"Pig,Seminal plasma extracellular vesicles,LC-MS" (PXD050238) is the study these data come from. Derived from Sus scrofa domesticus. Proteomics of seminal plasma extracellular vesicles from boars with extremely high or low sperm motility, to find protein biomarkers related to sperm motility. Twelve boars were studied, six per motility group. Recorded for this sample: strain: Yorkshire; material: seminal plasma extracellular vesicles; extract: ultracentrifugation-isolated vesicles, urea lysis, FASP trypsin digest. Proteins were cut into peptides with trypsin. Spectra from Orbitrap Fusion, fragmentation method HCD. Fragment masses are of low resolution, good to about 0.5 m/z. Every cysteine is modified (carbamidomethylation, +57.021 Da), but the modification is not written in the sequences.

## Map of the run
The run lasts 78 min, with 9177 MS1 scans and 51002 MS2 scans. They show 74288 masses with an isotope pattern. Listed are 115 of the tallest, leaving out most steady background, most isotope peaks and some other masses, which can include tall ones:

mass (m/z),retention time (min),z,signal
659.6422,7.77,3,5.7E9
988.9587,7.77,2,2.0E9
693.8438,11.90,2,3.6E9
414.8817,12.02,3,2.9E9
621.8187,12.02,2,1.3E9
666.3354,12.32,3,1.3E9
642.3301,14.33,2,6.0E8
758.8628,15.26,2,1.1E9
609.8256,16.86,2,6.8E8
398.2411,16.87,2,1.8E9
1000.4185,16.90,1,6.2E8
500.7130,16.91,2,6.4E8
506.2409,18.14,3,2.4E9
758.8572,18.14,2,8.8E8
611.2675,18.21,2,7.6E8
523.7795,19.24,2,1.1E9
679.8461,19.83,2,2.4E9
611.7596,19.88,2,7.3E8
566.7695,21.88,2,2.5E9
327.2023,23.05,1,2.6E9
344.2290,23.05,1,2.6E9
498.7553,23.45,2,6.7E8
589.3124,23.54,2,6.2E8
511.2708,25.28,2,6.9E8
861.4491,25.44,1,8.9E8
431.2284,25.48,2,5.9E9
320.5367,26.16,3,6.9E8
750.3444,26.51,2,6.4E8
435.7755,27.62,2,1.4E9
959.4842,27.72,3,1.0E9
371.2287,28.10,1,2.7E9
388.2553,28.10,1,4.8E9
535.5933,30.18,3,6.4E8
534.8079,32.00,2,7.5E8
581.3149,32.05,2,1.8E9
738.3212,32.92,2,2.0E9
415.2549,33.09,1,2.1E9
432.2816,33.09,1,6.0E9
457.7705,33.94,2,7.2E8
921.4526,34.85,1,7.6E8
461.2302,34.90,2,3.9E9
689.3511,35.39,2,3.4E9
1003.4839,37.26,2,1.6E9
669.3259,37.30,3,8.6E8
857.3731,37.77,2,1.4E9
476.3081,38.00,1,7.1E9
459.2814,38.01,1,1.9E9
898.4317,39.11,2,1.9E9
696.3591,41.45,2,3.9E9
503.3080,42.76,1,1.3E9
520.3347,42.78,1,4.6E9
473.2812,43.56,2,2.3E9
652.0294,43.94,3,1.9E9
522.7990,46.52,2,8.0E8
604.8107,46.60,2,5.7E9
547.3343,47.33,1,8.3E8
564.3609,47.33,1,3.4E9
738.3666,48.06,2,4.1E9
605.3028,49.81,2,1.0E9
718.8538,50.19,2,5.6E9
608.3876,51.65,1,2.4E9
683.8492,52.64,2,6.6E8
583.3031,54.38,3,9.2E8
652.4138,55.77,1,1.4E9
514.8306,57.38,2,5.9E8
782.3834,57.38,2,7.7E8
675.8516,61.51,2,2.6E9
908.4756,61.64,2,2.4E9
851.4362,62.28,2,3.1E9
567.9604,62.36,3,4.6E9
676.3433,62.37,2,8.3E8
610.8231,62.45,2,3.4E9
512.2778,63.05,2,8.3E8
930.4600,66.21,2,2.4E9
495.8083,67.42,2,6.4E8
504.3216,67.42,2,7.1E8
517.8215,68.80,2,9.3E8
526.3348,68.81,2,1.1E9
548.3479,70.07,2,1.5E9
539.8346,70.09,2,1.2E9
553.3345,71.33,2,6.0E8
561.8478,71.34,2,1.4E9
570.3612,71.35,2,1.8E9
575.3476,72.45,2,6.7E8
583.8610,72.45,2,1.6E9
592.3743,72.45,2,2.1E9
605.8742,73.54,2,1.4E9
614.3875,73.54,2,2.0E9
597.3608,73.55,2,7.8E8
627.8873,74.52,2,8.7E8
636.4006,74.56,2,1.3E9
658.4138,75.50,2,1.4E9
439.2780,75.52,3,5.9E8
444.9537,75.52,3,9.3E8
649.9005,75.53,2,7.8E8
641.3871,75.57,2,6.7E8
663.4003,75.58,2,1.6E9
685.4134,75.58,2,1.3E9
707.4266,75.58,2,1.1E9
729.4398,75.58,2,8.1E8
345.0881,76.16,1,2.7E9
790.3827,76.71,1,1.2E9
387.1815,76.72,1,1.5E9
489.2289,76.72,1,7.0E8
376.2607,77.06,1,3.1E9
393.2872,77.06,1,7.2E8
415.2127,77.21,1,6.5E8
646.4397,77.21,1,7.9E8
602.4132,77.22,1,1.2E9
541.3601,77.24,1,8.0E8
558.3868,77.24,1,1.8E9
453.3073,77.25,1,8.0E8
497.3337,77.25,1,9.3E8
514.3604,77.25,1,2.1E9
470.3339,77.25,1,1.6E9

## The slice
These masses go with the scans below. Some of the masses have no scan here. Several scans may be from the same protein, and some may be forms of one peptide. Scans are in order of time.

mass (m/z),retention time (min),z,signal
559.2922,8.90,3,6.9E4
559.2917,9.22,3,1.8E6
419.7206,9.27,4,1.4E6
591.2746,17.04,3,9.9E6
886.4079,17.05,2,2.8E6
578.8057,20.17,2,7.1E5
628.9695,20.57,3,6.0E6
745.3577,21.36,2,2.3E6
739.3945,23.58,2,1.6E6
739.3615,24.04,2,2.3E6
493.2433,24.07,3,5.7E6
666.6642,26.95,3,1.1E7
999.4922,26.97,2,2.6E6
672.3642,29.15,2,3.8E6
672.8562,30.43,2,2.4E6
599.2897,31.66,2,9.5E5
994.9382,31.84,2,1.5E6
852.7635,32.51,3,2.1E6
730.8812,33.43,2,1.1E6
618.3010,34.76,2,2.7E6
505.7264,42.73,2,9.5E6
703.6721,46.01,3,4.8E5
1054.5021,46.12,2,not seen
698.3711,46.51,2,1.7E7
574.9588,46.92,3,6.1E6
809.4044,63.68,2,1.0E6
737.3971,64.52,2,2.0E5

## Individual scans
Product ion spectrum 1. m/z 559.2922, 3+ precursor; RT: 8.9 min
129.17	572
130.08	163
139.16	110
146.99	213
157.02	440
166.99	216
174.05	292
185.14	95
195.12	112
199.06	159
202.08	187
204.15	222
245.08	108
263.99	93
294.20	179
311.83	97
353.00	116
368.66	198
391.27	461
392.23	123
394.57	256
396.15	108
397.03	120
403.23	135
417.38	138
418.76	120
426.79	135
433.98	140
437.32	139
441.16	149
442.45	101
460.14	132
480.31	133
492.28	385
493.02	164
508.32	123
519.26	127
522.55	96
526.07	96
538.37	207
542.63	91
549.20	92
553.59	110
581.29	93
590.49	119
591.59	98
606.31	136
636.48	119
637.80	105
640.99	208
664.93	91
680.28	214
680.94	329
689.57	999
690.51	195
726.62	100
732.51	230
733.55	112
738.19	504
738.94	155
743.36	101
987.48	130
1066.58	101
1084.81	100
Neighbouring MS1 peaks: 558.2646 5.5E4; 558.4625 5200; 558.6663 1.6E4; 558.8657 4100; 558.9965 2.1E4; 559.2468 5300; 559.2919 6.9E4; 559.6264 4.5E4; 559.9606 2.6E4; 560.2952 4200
Ions assigned: 146.99 y1, 294.20 y2, 391.27 y3, 519.26 y4, 606.31 y5, 743.36 y6, 1066.58 y9, 590.49 y10(2+), 640.99 y11(2+), 689.57 y12(2+), 738.19 y13(2+), 492.28 y13(3+), 202.08 b2, 396.15 b4, 129.17 y1-H2O, 174.05 a2, 553.59 prec-H2O(3+), 392.23 y3+i
Hits:
1. NSPPTLEGHHSKPFK (99%)

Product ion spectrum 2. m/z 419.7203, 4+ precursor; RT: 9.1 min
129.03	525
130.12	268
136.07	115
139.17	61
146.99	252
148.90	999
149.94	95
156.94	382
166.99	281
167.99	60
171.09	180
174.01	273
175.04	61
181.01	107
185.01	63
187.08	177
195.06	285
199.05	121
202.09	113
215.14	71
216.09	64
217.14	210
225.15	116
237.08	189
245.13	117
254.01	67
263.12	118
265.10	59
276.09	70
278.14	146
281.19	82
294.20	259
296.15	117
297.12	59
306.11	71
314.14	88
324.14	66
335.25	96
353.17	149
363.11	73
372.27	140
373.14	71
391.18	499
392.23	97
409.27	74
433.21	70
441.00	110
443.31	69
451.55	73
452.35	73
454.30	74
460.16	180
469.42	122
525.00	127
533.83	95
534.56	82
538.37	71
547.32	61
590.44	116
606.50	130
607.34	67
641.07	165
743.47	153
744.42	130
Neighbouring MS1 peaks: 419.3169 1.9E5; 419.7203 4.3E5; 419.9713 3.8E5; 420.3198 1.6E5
The same neutral mass as scan 1, in a different charge state and at about the same time. The peaks in common include that scan's b2, y1, y2, y3, y5, y6, y10(2+) and y11(2+).
Ions assigned: 146.99 y1, 294.20 y2, 391.18 y3, 606.50 y5, 743.47 y6, 372.27 y6(2+), 441.00 y7(2+), 469.42 y8(2+), 533.83 y9(2+), 590.44 y10(2+), 641.07 y11(2+), 202.09 b2, 129.03 y1-H2O, 276.09 y2-H2O, 185.01 b2-NH3, 281.19 b3-H2O, 174.01 a2, 460.16 y12(3+) or y8-H2O(2+), 392.23 y3+i, 607.34 y5+i
Hits:
1. NSPPTLEGHHSKPFK (99%)

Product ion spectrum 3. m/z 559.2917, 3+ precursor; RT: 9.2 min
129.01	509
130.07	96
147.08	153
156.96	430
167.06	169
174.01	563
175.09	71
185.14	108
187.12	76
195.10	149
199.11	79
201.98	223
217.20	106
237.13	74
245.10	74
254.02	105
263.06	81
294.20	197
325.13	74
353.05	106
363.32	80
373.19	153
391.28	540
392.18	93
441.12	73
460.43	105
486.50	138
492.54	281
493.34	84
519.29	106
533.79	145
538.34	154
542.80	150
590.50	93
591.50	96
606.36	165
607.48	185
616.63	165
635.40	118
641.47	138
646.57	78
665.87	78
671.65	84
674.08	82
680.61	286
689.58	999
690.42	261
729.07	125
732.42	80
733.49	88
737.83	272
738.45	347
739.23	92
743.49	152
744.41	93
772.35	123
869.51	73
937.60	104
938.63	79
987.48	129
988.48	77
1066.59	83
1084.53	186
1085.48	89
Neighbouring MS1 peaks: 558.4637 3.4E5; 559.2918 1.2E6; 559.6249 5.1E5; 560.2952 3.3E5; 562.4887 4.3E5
Same neutral mass as scan 2, in a different charge state and at about the same time. Recurring here: scan 2's b2, y1, y2, y3, y5, y6, y9(2+) and y10(2+).
Ions assigned: 147.08 y1, 294.20 y2, 391.28 y3, 519.29 y4, 606.36 y5, 743.49 y6, 937.60 y8, 1066.59 y9, 533.79 y9(2+), 590.50 y10(2+), 689.58 y12(2+), 737.83 y13(2+), 492.54 y13(3+), 201.98 b2, 129.01 y1-H2O, 373.19 y3-H2O, 729.07 y13-H2O(2+), 174.01 a2, 392.18 y3+i, 744.41 y6+i, 938.63 y8+i
Hits:
1. NSPPTLEGHHSKPFK (99%)

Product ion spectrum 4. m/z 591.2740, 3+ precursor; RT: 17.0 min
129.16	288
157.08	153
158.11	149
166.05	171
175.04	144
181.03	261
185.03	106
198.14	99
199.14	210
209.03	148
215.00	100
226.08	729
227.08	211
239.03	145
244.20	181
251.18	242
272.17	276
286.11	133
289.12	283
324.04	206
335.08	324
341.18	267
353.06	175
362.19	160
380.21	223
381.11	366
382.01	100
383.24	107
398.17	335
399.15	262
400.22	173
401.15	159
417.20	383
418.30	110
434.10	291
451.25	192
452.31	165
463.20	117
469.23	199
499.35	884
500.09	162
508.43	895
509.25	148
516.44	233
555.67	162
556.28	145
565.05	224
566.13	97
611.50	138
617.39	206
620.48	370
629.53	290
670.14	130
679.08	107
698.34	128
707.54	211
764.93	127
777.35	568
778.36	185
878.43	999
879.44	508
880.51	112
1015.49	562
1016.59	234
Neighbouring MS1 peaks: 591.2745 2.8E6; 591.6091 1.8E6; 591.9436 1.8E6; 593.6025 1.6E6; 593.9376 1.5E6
Ions assigned: 175.04 y1, 289.12 y3, 417.20 y4, 617.39 y6, 777.35 y7, 878.43 y8, 1015.49 y9, 508.43 y9(2+), 565.05 y10(2+), 629.53 y11(2+), 679.08 y12(2+), 707.54 y13(2+), 764.93 y14(2+), 244.20 b2, 157.08 y1-H2O, 272.17 y3-NH3, 226.08 b2-H2O, 398.17 b4-H2O, 499.35 y9-H2O(2+) or y5-NH3, 418.30 y4+i, 778.36 y7+i, 879.44 y8+i, 1016.59 y9+i
Hits:
1. ENDGVEIHTCTVQGGR (99%)

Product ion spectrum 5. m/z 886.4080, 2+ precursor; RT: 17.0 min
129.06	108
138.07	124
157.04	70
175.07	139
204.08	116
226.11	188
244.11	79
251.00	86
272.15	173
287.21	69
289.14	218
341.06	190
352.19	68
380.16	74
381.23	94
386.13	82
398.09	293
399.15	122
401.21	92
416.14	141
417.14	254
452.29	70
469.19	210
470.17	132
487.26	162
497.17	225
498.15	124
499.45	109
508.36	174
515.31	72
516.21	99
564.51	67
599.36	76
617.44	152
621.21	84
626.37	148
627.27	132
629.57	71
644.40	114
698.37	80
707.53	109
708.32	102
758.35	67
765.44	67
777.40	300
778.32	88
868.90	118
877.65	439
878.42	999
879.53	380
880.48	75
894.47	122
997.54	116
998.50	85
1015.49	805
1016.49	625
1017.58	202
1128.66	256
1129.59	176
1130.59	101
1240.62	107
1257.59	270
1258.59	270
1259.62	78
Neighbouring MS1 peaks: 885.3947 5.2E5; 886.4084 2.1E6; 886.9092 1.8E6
Same neutral mass as scan 4, at another charge and at about the same time. The peaks in common include scan 4's y4, y6, y7, y8, y9, y9(2+), y11(2+) and y13(2+).
Ions assigned: 175.07 y1, 289.14 y3, 417.14 y4, 516.21 y5, 617.44 y6, 777.40 y7, 878.42 y8, 1015.49 y9, 508.36 y9(2+), 1128.66 y10, 1257.59 y11, 629.57 y11(2+), 707.53 y13(2+), 244.11 b2, 416.14 b4, 515.31 b5, 644.40 b6, 894.47 b8, 157.04 y1-H2O, 272.15 y3-NH3, 599.36 y6-H2O, 1240.62 y11-NH3, 698.37 y13-H2O(2+), 226.11 b2-H2O, 341.06 b3-H2O, 398.09 b4-H2O, 497.17 b5-H2O, 487.26 a5, 877.65 prec-H2O(2+), 778.32 y7+i, 879.53 y8+i, 1016.49 y9+i, 1129.59 y10+i
Hits:
1. ENDGVEIHTCTVQGGR (99%)

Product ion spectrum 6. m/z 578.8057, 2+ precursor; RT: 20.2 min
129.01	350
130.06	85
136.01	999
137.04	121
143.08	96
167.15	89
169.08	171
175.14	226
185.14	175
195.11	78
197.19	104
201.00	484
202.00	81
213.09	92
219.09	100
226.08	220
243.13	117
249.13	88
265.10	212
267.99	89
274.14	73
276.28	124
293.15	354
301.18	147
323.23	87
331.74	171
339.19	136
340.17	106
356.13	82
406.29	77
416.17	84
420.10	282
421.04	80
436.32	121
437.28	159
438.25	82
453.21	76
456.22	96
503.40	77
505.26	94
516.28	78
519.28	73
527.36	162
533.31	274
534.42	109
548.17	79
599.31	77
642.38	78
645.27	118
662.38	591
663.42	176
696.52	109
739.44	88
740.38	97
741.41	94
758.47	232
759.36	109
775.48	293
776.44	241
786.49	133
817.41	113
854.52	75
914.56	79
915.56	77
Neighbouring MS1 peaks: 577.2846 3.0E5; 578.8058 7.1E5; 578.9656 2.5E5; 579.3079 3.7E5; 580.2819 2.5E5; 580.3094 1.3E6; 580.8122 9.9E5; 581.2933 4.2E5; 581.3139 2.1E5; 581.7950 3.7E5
Ions assigned: 219.09 y2, 817.41 y7, 914.56 y8, 243.13 b2, 437.28 b4, 662.38 b6, 775.48 b7, 226.08 b2-NH3, 323.23 b3-NH3, 420.10 b4-NH3, 516.28 b5-H2O, 645.27 b6-NH3, 758.47 b7-NH3, 136.01 Imm-Y, 421.04 b4-NH3+i, 663.42 b6+i, 759.36 b7-NH3+i
Hits:
1. KNPPPQIYEA (99%)

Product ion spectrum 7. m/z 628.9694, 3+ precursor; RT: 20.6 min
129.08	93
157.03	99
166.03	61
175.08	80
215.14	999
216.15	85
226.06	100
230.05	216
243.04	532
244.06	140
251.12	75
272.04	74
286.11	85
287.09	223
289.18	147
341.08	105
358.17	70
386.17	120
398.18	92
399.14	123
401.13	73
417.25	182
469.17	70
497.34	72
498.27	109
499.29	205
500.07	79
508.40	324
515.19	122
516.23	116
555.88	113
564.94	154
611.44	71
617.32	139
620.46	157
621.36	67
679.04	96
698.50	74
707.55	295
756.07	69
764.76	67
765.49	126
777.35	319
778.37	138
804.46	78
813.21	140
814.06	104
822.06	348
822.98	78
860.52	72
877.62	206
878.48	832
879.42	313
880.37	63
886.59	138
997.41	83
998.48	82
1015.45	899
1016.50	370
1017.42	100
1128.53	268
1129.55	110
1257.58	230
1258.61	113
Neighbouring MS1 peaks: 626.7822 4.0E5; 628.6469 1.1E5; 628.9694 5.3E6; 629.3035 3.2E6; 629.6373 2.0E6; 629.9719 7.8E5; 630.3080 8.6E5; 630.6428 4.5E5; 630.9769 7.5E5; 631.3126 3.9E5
Relative to scan 5, the neutral mass is about 113.08 Da heavier. Recurring here: that scan's y6, y7, y8, y9, y9(2+), y10, y11 and y13(2+).
Ions assigned: 175.08 y1, 289.18 y3, 417.25 y4, 516.23 y5, 617.32 y6, 777.35 y7, 878.48 y8, 1015.45 y9, 508.40 y9(2+), 1128.53 y10, 564.94 y10(2+), 1257.58 y11, 679.04 y12(2+), 707.55 y13(2+), 764.76 y14(2+), 822.06 y15(2+), 886.59 y16(2+), 243.04 b2, 157.03 y1-H2O, 272.04 y3-NH3, 399.14 y4-H2O, 498.27 y5-H2O, 997.41 y9-H2O, 555.88 y10-H2O(2+), 620.46 y11-H2O(2+), 698.50 y13-H2O(2+), 756.07 y14-H2O(2+), 877.62 y16-H2O(2+), 215.14 a2, 499.29 y5-NH3 or y9-H2O(2+), 778.37 y7+i, 879.42 y8+i, 1016.50 y9+i, 1129.55 y10+i, 1258.61 y11+i
Hits:
1. IENDGVEIHTCTVQGGR (99%)

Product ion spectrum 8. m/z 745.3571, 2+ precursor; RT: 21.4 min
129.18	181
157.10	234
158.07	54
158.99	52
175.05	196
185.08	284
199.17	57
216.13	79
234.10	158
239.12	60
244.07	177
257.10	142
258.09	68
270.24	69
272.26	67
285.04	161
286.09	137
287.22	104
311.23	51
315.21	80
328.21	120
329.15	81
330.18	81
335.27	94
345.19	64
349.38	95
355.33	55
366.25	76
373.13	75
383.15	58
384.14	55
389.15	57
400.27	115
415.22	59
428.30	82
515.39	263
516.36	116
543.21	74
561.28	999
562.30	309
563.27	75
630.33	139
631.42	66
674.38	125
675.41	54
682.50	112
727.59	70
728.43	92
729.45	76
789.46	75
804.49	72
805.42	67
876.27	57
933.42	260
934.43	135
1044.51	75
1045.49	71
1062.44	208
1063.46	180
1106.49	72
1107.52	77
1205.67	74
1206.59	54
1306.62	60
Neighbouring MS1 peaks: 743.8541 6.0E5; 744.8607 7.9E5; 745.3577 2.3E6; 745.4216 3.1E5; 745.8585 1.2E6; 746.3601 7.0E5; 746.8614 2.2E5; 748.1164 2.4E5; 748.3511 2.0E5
Ions assigned: 234.10 y2, 561.28 y5, 674.38 y6, 789.46 y7, 876.27 y8, 933.42 y9, 1062.44 y10, 185.08 b2, 272.26 b3, 329.15 b4, 428.30 b5, 129.18 y1-H2O, 216.13 y2-H2O, 543.21 y5-H2O, 1044.51 y10-H2O, 311.23 b4-H2O, 157.10 a2, 244.07 a3, 400.27 a5, 562.30 y5+i, 675.41 y6+i, 934.43 y9+i
Hits:
1. LASGVEGSDIPDDSK (99%)

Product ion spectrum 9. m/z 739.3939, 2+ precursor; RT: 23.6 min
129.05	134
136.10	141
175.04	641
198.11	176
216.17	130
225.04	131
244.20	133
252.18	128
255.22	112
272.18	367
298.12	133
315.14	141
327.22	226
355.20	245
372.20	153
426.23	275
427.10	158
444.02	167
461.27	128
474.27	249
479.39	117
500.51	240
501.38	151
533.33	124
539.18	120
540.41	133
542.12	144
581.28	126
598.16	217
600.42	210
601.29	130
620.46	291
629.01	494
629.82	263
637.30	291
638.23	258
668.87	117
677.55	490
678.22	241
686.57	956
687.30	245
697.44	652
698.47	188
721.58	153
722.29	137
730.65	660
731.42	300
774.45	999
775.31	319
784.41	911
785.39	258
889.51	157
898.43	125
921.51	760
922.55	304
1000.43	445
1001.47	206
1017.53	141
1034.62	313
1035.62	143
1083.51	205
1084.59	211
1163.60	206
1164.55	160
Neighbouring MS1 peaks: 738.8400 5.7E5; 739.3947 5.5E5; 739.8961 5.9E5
Ions assigned: 175.04 y1, 272.18 y2, 600.42 y5, 697.44 y6, 784.41 y7, 921.51 y8, 461.27 y8(2+), 1034.62 y9, 1163.60 y10, 216.17 b2, 315.14 b3, 1017.53 y9-NH3, 198.11 b2-H2O, 298.12 b3-NH3, 426.23 b4-H2O, 730.65 prec-H2O(2+), 698.47 y6+i, 785.39 y7+i, 922.55 y8+i, 1035.62 y9+i, 1164.55 y10+i
Hits:
1. QSVELHSPQSLPR (99%)

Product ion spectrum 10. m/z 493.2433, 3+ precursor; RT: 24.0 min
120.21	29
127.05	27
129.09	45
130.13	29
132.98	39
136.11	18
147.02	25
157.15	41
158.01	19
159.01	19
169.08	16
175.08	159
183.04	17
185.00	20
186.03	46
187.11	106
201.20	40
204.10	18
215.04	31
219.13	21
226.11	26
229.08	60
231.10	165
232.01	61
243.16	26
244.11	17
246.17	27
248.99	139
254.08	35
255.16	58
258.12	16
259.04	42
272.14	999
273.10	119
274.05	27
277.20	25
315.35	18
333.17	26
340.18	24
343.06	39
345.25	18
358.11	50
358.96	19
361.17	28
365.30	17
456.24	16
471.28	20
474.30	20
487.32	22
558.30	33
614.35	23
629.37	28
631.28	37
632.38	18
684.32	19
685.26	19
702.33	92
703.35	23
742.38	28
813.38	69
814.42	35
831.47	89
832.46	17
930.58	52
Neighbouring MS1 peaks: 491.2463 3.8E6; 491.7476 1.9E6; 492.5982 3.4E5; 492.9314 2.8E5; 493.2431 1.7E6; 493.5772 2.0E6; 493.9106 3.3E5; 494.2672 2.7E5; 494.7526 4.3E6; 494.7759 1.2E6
Ions assigned: 175.08 y1, 272.14 y2, 629.37 y5, 742.38 y6, 277.20 b2, 157.15 y1-H2O, 255.16 y2-NH3, 259.04 b2-H2O, 358.11 b3-H2O, 558.30 b5-H2O, 831.47 b7-H2O, 248.99 a2, 120.21 Imm-F, 832.46 b7-H2O+i
Hits:
1. EFVEACLNKDPR (99%)

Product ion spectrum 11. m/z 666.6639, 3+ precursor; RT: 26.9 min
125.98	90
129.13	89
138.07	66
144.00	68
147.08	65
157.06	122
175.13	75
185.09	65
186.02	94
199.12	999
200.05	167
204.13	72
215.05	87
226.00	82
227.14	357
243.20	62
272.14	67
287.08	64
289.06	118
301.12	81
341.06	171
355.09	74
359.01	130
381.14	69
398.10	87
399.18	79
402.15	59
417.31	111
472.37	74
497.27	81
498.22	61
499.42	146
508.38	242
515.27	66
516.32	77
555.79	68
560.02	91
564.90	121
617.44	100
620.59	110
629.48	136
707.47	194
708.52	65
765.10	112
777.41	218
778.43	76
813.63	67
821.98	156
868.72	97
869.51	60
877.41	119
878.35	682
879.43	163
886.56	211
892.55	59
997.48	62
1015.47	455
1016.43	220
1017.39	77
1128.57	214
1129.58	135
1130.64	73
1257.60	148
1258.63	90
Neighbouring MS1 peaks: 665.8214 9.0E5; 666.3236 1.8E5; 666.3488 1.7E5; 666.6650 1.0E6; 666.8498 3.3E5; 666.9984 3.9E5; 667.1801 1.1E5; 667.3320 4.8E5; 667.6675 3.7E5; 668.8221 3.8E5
Against scan 7, this peptide measures about 113.08 Da heavier. The peaks in common include that scan's y9(2+), y10, y10(2+), y11, y13(2+), y14(2+), y15(2+) and y16(2+).
Ions assigned: 175.13 y1, 289.06 y3, 417.31 y4, 516.32 y5, 617.44 y6, 777.41 y7, 878.35 y8, 1015.47 y9, 508.38 y9(2+), 1128.57 y10, 564.90 y10(2+), 1257.60 y11, 629.48 y11(2+), 707.47 y13(2+), 765.10 y14(2+), 821.98 y15(2+), 886.56 y16(2+), 227.14 b2, 157.06 y1-H2O, 215.05 y2-NH3, 272.14 y3-NH3, 997.48 y9-H2O, 499.42 y9-H2O(2+), 555.79 y10-H2O(2+), 877.41 y16-H2O(2+), 199.12 a2, 778.43 y7+i, 879.43 y8+i, 1016.43 y9+i, 1129.58 y10+i, 1258.63 y11+i
Hits:
1. LIENDGVEIHTCTVQGGR (99%)

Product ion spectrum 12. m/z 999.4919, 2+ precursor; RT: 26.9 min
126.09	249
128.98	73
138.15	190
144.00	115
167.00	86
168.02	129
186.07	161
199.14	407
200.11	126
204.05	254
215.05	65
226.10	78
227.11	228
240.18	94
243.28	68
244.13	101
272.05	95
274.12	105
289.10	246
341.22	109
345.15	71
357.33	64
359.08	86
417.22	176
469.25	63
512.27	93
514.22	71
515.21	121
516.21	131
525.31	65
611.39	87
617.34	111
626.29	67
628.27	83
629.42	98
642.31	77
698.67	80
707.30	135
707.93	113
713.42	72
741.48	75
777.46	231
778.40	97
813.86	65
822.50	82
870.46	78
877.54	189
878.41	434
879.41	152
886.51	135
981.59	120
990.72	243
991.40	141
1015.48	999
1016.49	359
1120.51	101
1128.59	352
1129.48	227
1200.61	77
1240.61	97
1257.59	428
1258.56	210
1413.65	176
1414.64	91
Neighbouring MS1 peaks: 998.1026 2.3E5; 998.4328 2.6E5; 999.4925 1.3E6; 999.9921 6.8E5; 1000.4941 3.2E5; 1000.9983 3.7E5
Same neutral mass as scan 11, at another charge and at about the same time. Recurring here: scan 11's y7, y8, y9, y10, y11, y11(2+), y13(2+) and y16(2+).
Ions assigned: 289.10 y3, 417.22 y4, 516.21 y5, 617.34 y6, 777.46 y7, 878.41 y8, 1015.48 y9, 1128.59 y10, 1257.59 y11, 629.42 y11(2+), 1413.65 y13, 707.30 y13(2+), 886.51 y16(2+), 227.11 b2, 642.31 b6, 741.48 b7, 870.46 b8, 1120.51 b10, 611.39 b11(2+), 215.05 y2-NH3, 272.05 y3-NH3, 1240.61 y11-NH3, 877.54 y16-H2O(2+), 199.14 a2, 713.42 a7, 990.72 prec-H2O(2+), 778.40 y7+i, 879.41 y8+i, 1016.49 y9+i, 1129.48 y10+i, 1258.56 y11+i, 1414.64 y13+i
Hits:
1. LIENDGVEIHTCTVQGGR (99%)

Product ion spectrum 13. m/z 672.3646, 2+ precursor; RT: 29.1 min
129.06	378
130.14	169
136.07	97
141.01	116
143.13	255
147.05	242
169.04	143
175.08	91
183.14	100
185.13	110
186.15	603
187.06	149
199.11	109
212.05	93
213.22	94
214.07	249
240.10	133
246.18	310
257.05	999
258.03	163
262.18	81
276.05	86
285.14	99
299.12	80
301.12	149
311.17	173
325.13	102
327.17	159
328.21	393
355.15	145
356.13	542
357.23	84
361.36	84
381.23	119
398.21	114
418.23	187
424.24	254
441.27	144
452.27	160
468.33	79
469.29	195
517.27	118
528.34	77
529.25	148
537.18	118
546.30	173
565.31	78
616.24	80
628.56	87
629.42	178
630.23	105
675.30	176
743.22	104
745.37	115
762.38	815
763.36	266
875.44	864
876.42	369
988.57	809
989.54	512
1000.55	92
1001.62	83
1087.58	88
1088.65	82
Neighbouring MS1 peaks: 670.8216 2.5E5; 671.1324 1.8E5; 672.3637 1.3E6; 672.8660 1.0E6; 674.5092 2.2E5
Ions assigned: 147.05 y1, 246.18 y2, 418.23 y4, 546.30 y5, 675.30 y6, 762.38 y7, 875.44 y8, 988.57 y9, 1087.58 y10, 143.13 b2, 257.05 b3, 356.13 b4, 469.29 b5, 129.06 y1-H2O, 528.34 y5-H2O, 529.25 y5-NH3, 745.37 y7-NH3, 240.10 b3-NH3, 452.27 b5-NH3, 565.31 b6-NH3, 328.21 a4, 441.27 a5, 357.23 b4+i, 763.36 y7+i, 876.42 y8+i, 989.54 y9+i
Hits:
1. AANVLLSEQGDVK (99%)

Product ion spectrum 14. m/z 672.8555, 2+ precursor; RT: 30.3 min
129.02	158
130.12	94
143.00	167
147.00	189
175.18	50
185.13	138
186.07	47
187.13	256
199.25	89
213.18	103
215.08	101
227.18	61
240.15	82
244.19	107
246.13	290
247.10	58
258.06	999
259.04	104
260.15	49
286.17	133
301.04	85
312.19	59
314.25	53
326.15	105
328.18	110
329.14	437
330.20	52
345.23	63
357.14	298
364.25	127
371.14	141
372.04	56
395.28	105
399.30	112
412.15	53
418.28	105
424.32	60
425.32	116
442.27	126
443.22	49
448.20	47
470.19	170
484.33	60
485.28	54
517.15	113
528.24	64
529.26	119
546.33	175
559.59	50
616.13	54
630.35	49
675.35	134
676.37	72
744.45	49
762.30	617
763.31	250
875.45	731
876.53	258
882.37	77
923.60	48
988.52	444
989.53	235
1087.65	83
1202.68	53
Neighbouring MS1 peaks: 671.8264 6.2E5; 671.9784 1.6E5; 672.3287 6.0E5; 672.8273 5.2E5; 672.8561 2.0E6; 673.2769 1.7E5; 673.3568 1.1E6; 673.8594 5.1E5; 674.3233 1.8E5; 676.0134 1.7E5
Against scan 13, the neutral mass is about 0.98 Da heavier. Shared peaks include scan 13's y2, y4, y5, y6, y7, y8, y9 and y10.
Ions assigned: 147.00 y1, 246.13 y2, 418.28 y4, 546.33 y5, 675.35 y6, 762.30 y7, 875.45 y8, 988.52 y9, 1087.65 y10, 1202.68 y11, 143.00 b2, 258.06 b3, 357.14 b4, 470.19 b5, 129.02 y1-H2O, 528.24 y5-H2O, 529.26 y5-NH3, 744.45 y7-H2O, 240.15 b3-H2O, 442.27 a5, 329.14 a4 or y6-H2O(2+), 676.37 y6+i, 763.31 y7+i, 876.53 y8+i, 989.53 y9+i
Hits:
1. AAN(+0.98)VLLSEQGDVK (99%)

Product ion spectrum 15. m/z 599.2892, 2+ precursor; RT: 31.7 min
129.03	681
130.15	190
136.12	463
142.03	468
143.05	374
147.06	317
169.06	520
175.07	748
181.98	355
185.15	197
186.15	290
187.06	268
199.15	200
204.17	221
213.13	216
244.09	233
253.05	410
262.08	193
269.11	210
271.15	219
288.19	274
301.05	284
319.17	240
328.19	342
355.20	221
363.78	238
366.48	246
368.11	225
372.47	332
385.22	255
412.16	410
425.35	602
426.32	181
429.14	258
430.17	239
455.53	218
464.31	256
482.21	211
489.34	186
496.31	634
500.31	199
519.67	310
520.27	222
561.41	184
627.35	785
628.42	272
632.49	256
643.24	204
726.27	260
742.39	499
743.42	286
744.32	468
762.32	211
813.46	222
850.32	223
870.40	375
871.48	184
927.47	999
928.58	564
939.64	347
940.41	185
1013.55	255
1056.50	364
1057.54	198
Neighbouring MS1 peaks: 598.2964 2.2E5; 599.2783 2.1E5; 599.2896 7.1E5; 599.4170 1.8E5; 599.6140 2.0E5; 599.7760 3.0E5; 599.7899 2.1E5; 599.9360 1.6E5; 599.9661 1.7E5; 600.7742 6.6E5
Ions assigned: 175.07 y1, 288.19 y2, 425.35 y3, 496.31 y4, 627.35 y5, 742.39 y6, 813.46 y7, 870.40 y8, 927.47 y9, 464.31 y9(2+), 1056.50 y10, 142.03 b1, 271.15 b2, 328.19 b3, 385.22 b4, 253.05 b2-H2O, 426.32 y3+i, 628.42 y5+i, 743.42 y6+i, 871.48 y8+i, 928.58 y9+i, 1057.54 y10+i
Hits:
1. (+42.01)-VEGGADMAHLR (99%)

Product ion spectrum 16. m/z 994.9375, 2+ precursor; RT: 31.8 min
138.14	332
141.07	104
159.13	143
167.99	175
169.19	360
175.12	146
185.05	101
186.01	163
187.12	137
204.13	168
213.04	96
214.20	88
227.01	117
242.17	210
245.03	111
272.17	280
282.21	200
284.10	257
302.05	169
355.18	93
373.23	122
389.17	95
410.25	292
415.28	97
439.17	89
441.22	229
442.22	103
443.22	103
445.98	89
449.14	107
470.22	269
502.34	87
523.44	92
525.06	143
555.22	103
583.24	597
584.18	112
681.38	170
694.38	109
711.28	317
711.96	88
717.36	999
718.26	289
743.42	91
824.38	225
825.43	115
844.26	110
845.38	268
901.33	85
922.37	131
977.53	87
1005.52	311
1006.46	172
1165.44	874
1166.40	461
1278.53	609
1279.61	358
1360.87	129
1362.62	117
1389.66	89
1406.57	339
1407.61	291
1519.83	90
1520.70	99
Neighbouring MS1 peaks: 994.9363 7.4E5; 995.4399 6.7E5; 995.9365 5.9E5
Ions assigned: 175.12 y1, 272.17 y2, 373.23 y3, 717.36 y6, 845.38 y7, 1005.52 y8, 1165.44 y9, 1278.53 y10, 1406.57 y11, 302.05 b3, 470.22 b5, 583.24 b6, 711.28 b7, 824.38 b8, 355.18 y3-H2O, 169.19 b2-H2O, 284.10 b3-H2O, 694.38 b7-NH3, 159.13 a2, 555.22 a6, 584.18 b6+i, 718.26 y6+i, 825.43 b8+i, 1006.46 y8+i, 1166.40 y9+i, 1279.61 y10+i, 1407.61 y11+i
Hits:
1. GEDPALQICCQPSCTPR (99%)

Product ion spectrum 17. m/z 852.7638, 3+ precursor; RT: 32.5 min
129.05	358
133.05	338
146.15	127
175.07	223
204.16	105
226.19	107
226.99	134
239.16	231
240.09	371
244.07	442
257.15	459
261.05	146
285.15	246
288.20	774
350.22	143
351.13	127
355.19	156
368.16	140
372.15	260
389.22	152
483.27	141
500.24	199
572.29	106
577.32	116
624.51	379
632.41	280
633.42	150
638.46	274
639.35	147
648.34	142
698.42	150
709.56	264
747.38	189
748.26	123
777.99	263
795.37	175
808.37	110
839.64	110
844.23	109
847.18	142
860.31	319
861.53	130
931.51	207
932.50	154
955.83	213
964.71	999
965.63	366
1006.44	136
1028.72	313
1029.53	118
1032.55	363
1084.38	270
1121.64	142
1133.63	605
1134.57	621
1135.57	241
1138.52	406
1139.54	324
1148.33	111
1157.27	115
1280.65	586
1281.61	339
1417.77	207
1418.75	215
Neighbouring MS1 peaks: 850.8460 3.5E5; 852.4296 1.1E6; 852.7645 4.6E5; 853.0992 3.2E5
Ions assigned: none
Hits: not identified

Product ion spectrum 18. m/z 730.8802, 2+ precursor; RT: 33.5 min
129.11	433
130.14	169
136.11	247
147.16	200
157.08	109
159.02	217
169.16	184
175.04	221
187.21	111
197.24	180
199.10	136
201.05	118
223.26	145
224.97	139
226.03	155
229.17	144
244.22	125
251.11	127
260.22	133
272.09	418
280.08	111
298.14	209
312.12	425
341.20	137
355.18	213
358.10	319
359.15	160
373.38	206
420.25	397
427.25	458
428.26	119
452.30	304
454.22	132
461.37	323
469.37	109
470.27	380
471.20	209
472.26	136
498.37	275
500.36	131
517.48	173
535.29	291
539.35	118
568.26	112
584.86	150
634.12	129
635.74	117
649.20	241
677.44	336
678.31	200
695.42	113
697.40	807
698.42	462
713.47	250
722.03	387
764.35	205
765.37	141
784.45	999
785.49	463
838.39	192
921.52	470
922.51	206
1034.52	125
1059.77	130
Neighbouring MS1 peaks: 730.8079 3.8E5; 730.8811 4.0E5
Compared with scan 9, the neutral mass is about 17.03 Da lighter. Shared peaks include that scan's y1, y2, y6, y7, y8, y8(2+) and y9. Moved by the same mass: that scan's b2 to 199.10, b3 to 298.14.
Ions assigned: 175.04 y1, 272.09 y2, 472.26 y4, 697.40 y6, 784.45 y7, 921.52 y8, 461.37 y8(2+), 1034.52 y9, 199.10 b2, 298.14 b3, 427.25 b4, 677.44 b6, 764.35 b7, 157.08 y1-H2O, 280.08 b3-H2O, 722.03 prec-H2O(2+), 428.26 b4+i, 698.42 y6+i, 785.49 y7+i, 922.51 y8+i
Hits:
1. (-17.03)-QSVELHSPQSLPR (99%)

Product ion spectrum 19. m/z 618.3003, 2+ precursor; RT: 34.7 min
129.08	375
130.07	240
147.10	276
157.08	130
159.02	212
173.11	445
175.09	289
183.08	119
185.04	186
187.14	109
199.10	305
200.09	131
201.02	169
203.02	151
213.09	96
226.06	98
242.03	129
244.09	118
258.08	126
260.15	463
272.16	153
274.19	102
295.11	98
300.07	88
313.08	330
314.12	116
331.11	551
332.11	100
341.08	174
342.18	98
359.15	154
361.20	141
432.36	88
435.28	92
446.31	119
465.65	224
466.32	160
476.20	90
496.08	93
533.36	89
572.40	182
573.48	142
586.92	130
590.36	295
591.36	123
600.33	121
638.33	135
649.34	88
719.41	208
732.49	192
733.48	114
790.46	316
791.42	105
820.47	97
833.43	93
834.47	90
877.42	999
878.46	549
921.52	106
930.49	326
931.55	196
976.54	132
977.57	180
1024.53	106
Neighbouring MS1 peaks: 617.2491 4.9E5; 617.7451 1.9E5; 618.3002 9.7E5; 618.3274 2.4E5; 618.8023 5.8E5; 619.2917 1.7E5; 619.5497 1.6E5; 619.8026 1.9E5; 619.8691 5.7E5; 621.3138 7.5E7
Ions assigned: 790.46 y7, 877.42 y8, 203.02 b2, 359.15 b3, 446.31 b4, 590.36 b6, 157.08 y1-H2O, 313.08 y2-H2O, 185.04 b2-H2O, 341.08 b3-H2O, 175.09 y1 or a2, 331.11 y2 or a3, 591.36 b6+i, 791.42 y7+i, 878.46 y8+i
Hits:
1. DSRSGSPM(+15.99)ARR (99%)

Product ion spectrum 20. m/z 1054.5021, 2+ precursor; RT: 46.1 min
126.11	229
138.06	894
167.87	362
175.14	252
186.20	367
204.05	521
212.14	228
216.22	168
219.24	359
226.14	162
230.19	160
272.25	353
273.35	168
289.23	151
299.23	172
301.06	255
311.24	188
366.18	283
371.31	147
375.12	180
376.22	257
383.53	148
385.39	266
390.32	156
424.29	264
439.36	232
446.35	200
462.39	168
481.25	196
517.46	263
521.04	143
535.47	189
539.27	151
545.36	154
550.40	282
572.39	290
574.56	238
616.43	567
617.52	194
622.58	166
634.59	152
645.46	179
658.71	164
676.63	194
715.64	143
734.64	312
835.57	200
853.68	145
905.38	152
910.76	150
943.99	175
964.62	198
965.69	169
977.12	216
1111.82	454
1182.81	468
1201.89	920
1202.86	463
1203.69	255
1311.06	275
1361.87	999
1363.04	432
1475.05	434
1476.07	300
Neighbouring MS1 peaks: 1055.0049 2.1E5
Ions assigned: 175.14 y1, 272.25 y2, 385.39 y3, 658.71 y6, 715.64 y7, 1201.89 y11, 1361.87 y12, 1475.05 y13, 230.19 b3, 535.47 b6, 634.59 b7, 517.46 b6-H2O, 616.43 b7-H2O, 617.52 b7-H2O+i, 1202.86 y11+i, 1363.04 y12+i, 1476.07 y13+i
Hits:
1. ATGASFVICPTCQGSGEIPR (99%)

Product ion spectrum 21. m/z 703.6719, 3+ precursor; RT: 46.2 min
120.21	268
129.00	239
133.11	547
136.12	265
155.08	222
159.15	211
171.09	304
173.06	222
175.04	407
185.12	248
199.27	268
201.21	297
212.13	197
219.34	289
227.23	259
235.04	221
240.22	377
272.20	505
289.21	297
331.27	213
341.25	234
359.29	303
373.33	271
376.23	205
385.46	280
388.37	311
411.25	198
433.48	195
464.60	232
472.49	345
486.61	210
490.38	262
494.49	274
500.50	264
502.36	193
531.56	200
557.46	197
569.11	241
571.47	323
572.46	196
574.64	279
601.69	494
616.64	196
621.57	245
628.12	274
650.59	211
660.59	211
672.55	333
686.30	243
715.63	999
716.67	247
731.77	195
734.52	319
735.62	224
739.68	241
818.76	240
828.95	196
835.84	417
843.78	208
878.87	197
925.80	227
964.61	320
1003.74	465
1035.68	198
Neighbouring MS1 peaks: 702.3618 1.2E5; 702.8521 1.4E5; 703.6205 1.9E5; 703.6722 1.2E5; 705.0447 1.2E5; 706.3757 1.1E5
Ions assigned: 175.04 y1, 272.20 y2, 385.46 y3, 571.47 y5, 715.63 y7, 843.78 y8, 1003.74 y9, 601.69 y11(2+), 173.06 b2, 388.37 b5, 120.21 Imm-F, 716.67 y7+i
Hits:
1. ATGASFVICPTCQGSGEIPR selected as M+1 (99%)

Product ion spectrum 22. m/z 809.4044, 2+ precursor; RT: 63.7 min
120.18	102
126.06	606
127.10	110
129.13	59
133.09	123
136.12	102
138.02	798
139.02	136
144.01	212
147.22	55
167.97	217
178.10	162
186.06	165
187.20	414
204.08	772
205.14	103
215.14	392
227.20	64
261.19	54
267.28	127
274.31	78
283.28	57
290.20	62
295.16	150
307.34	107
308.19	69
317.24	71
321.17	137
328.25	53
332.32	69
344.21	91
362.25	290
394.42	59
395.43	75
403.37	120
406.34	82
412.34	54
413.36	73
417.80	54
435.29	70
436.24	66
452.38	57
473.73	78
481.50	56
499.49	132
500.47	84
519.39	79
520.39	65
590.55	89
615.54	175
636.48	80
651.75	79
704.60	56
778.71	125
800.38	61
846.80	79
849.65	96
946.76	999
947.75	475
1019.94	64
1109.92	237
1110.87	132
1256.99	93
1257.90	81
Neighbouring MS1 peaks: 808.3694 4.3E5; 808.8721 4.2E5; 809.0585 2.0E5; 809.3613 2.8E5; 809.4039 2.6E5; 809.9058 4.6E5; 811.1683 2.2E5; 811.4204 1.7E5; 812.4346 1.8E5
Ions assigned: 274.31 y2, 403.37 y3, 615.54 y5, 778.71 y6, 849.65 y7, 946.76 y8, 1109.92 y9, 1256.99 y10, 215.14 b2, 362.25 b3, 344.21 b3-H2O, 187.20 a2, 481.50 a4, 120.18 Imm-F, 136.12 Imm-Y, 947.75 y8+i, 1110.87 y9+i, 1257.90 y10+i
Hits:
1. TLFFYPAYPDEVR (99%)

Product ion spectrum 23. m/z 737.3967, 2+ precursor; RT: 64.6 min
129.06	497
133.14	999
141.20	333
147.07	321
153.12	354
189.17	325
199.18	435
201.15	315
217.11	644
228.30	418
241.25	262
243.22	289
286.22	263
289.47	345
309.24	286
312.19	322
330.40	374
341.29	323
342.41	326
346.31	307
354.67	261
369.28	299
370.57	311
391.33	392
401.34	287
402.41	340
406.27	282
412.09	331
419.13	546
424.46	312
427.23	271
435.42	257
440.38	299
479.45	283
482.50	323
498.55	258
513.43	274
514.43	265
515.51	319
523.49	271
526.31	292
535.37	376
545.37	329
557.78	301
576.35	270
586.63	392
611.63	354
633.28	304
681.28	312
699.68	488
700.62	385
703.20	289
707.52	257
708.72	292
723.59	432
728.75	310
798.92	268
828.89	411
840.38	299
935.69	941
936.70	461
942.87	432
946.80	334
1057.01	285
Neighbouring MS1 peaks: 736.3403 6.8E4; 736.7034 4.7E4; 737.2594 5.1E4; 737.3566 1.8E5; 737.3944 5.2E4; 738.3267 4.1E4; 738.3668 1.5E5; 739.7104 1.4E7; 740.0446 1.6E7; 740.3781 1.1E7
Ions assigned: 147.07 y1, 402.41 y4, 515.51 y5, 586.63 y6, 699.68 y7, 828.89 y8, 942.87 y9, 217.11 b2, 419.13 b4, 498.55 y5-NH3, 199.18 b2-H2O, 286.22 b3-H2O, 401.34 b4-H2O, 189.17 a2, 728.75 prec-H2O(2+)
Hits:
1. DTSDINELALALAK (99%)

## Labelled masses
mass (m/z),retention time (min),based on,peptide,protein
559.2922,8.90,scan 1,NSPPTLEGHHSKPFK,Serine/threonine-protein kinase 25 (A0A8D0UCZ6)
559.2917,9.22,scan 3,NSPPTLEGHHSKPFK,Serine/threonine-protein kinase 25 (A0A8D0UCZ6)
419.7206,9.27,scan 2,NSPPTLEGHHSKPFK,Serine/threonine-protein kinase 25 (A0A8D0UCZ6)
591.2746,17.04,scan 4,ENDGVEIHTCTVQGGR,DEFB136
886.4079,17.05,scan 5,ENDGVEIHTCTVQGGR,DEFB136
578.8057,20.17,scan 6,KNPPPQIYEA,DEFB136
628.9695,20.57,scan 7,IENDGVEIHTCTVQGGR,DEFB136
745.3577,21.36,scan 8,LASGVEGSDIPDDSK,OXSR1
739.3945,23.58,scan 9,QSVELHSPQSLPR,Aquaporin-2 (A0A480DWE7)
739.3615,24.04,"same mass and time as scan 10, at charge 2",EFVEACLNKDPR,Serine/threonine-protein kinase 25 (A0A8D0UCZ6)
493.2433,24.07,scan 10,EFVEACLNKDPR,Serine/threonine-protein kinase 25 (A0A8D0UCZ6)
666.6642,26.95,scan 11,LIENDGVEIHTCTVQGGR,DEFB136
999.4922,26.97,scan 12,LIENDGVEIHTCTVQGGR,DEFB136
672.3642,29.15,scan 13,AANVLLSEQGDVK,Serine/threonine-protein kinase 25 (A0A8D0UCZ6)
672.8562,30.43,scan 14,AAN(+0.98)VLLSEQGDVK,Serine/threonine-protein kinase 25 (A0A8D0UCZ6)
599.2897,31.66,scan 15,(+42.01)-VEGGADMAHLR,Serine/threonine-protein kinase 25 (A0A8D0UCZ6)
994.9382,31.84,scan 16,GEDPALQICCQPSCTPR,Arylsulfatase A (A0A8D1BDQ3)
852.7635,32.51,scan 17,no label,-
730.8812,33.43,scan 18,(-17.03)-QSVELHSPQSLPR,Aquaporin-2 (A0A480DWE7)
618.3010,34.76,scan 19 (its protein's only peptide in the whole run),DSRSGSPM(+15.99)ARR,MBP (rests on one peptide)
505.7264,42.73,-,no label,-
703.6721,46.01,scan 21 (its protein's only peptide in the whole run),ATGASFVICPTCQGSGEIPR selected as M+1,TMEM106A (rests on one peptide)
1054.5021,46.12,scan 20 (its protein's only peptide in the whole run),ATGASFVICPTCQGSGEIPR,TMEM106A (rests on one peptide)
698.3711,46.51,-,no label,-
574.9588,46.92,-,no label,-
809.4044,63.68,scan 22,TLFFYPAYPDEVR,Arylsulfatase A (A0A8D1BDQ3)
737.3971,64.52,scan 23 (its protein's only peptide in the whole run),DTSDINELALALAK,AKAP14 (rests on one peptide)

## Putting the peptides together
- Scans 1, 2, 3, 10, 13, 14 and 15: 4 peptides of Serine/threonine-protein kinase 25 (A0A8D0UCZ6). These scans cover residues 2-12, 193-205 and 280-306 of its 476 residues.
- Scans 4, 5, 6, 7, 11 and 12: 4 peptides of Defensin beta 136 (DEFB136, A0A8D0J6N0). These scans cover residues 22-39 and 66-75 of its 75 residues.
- Scans 16 and 22: 2 peptides of Arylsulfatase A (A0A8D1BDQ3). These scans cover residues 372-384 and 480-496 of its 519 residues.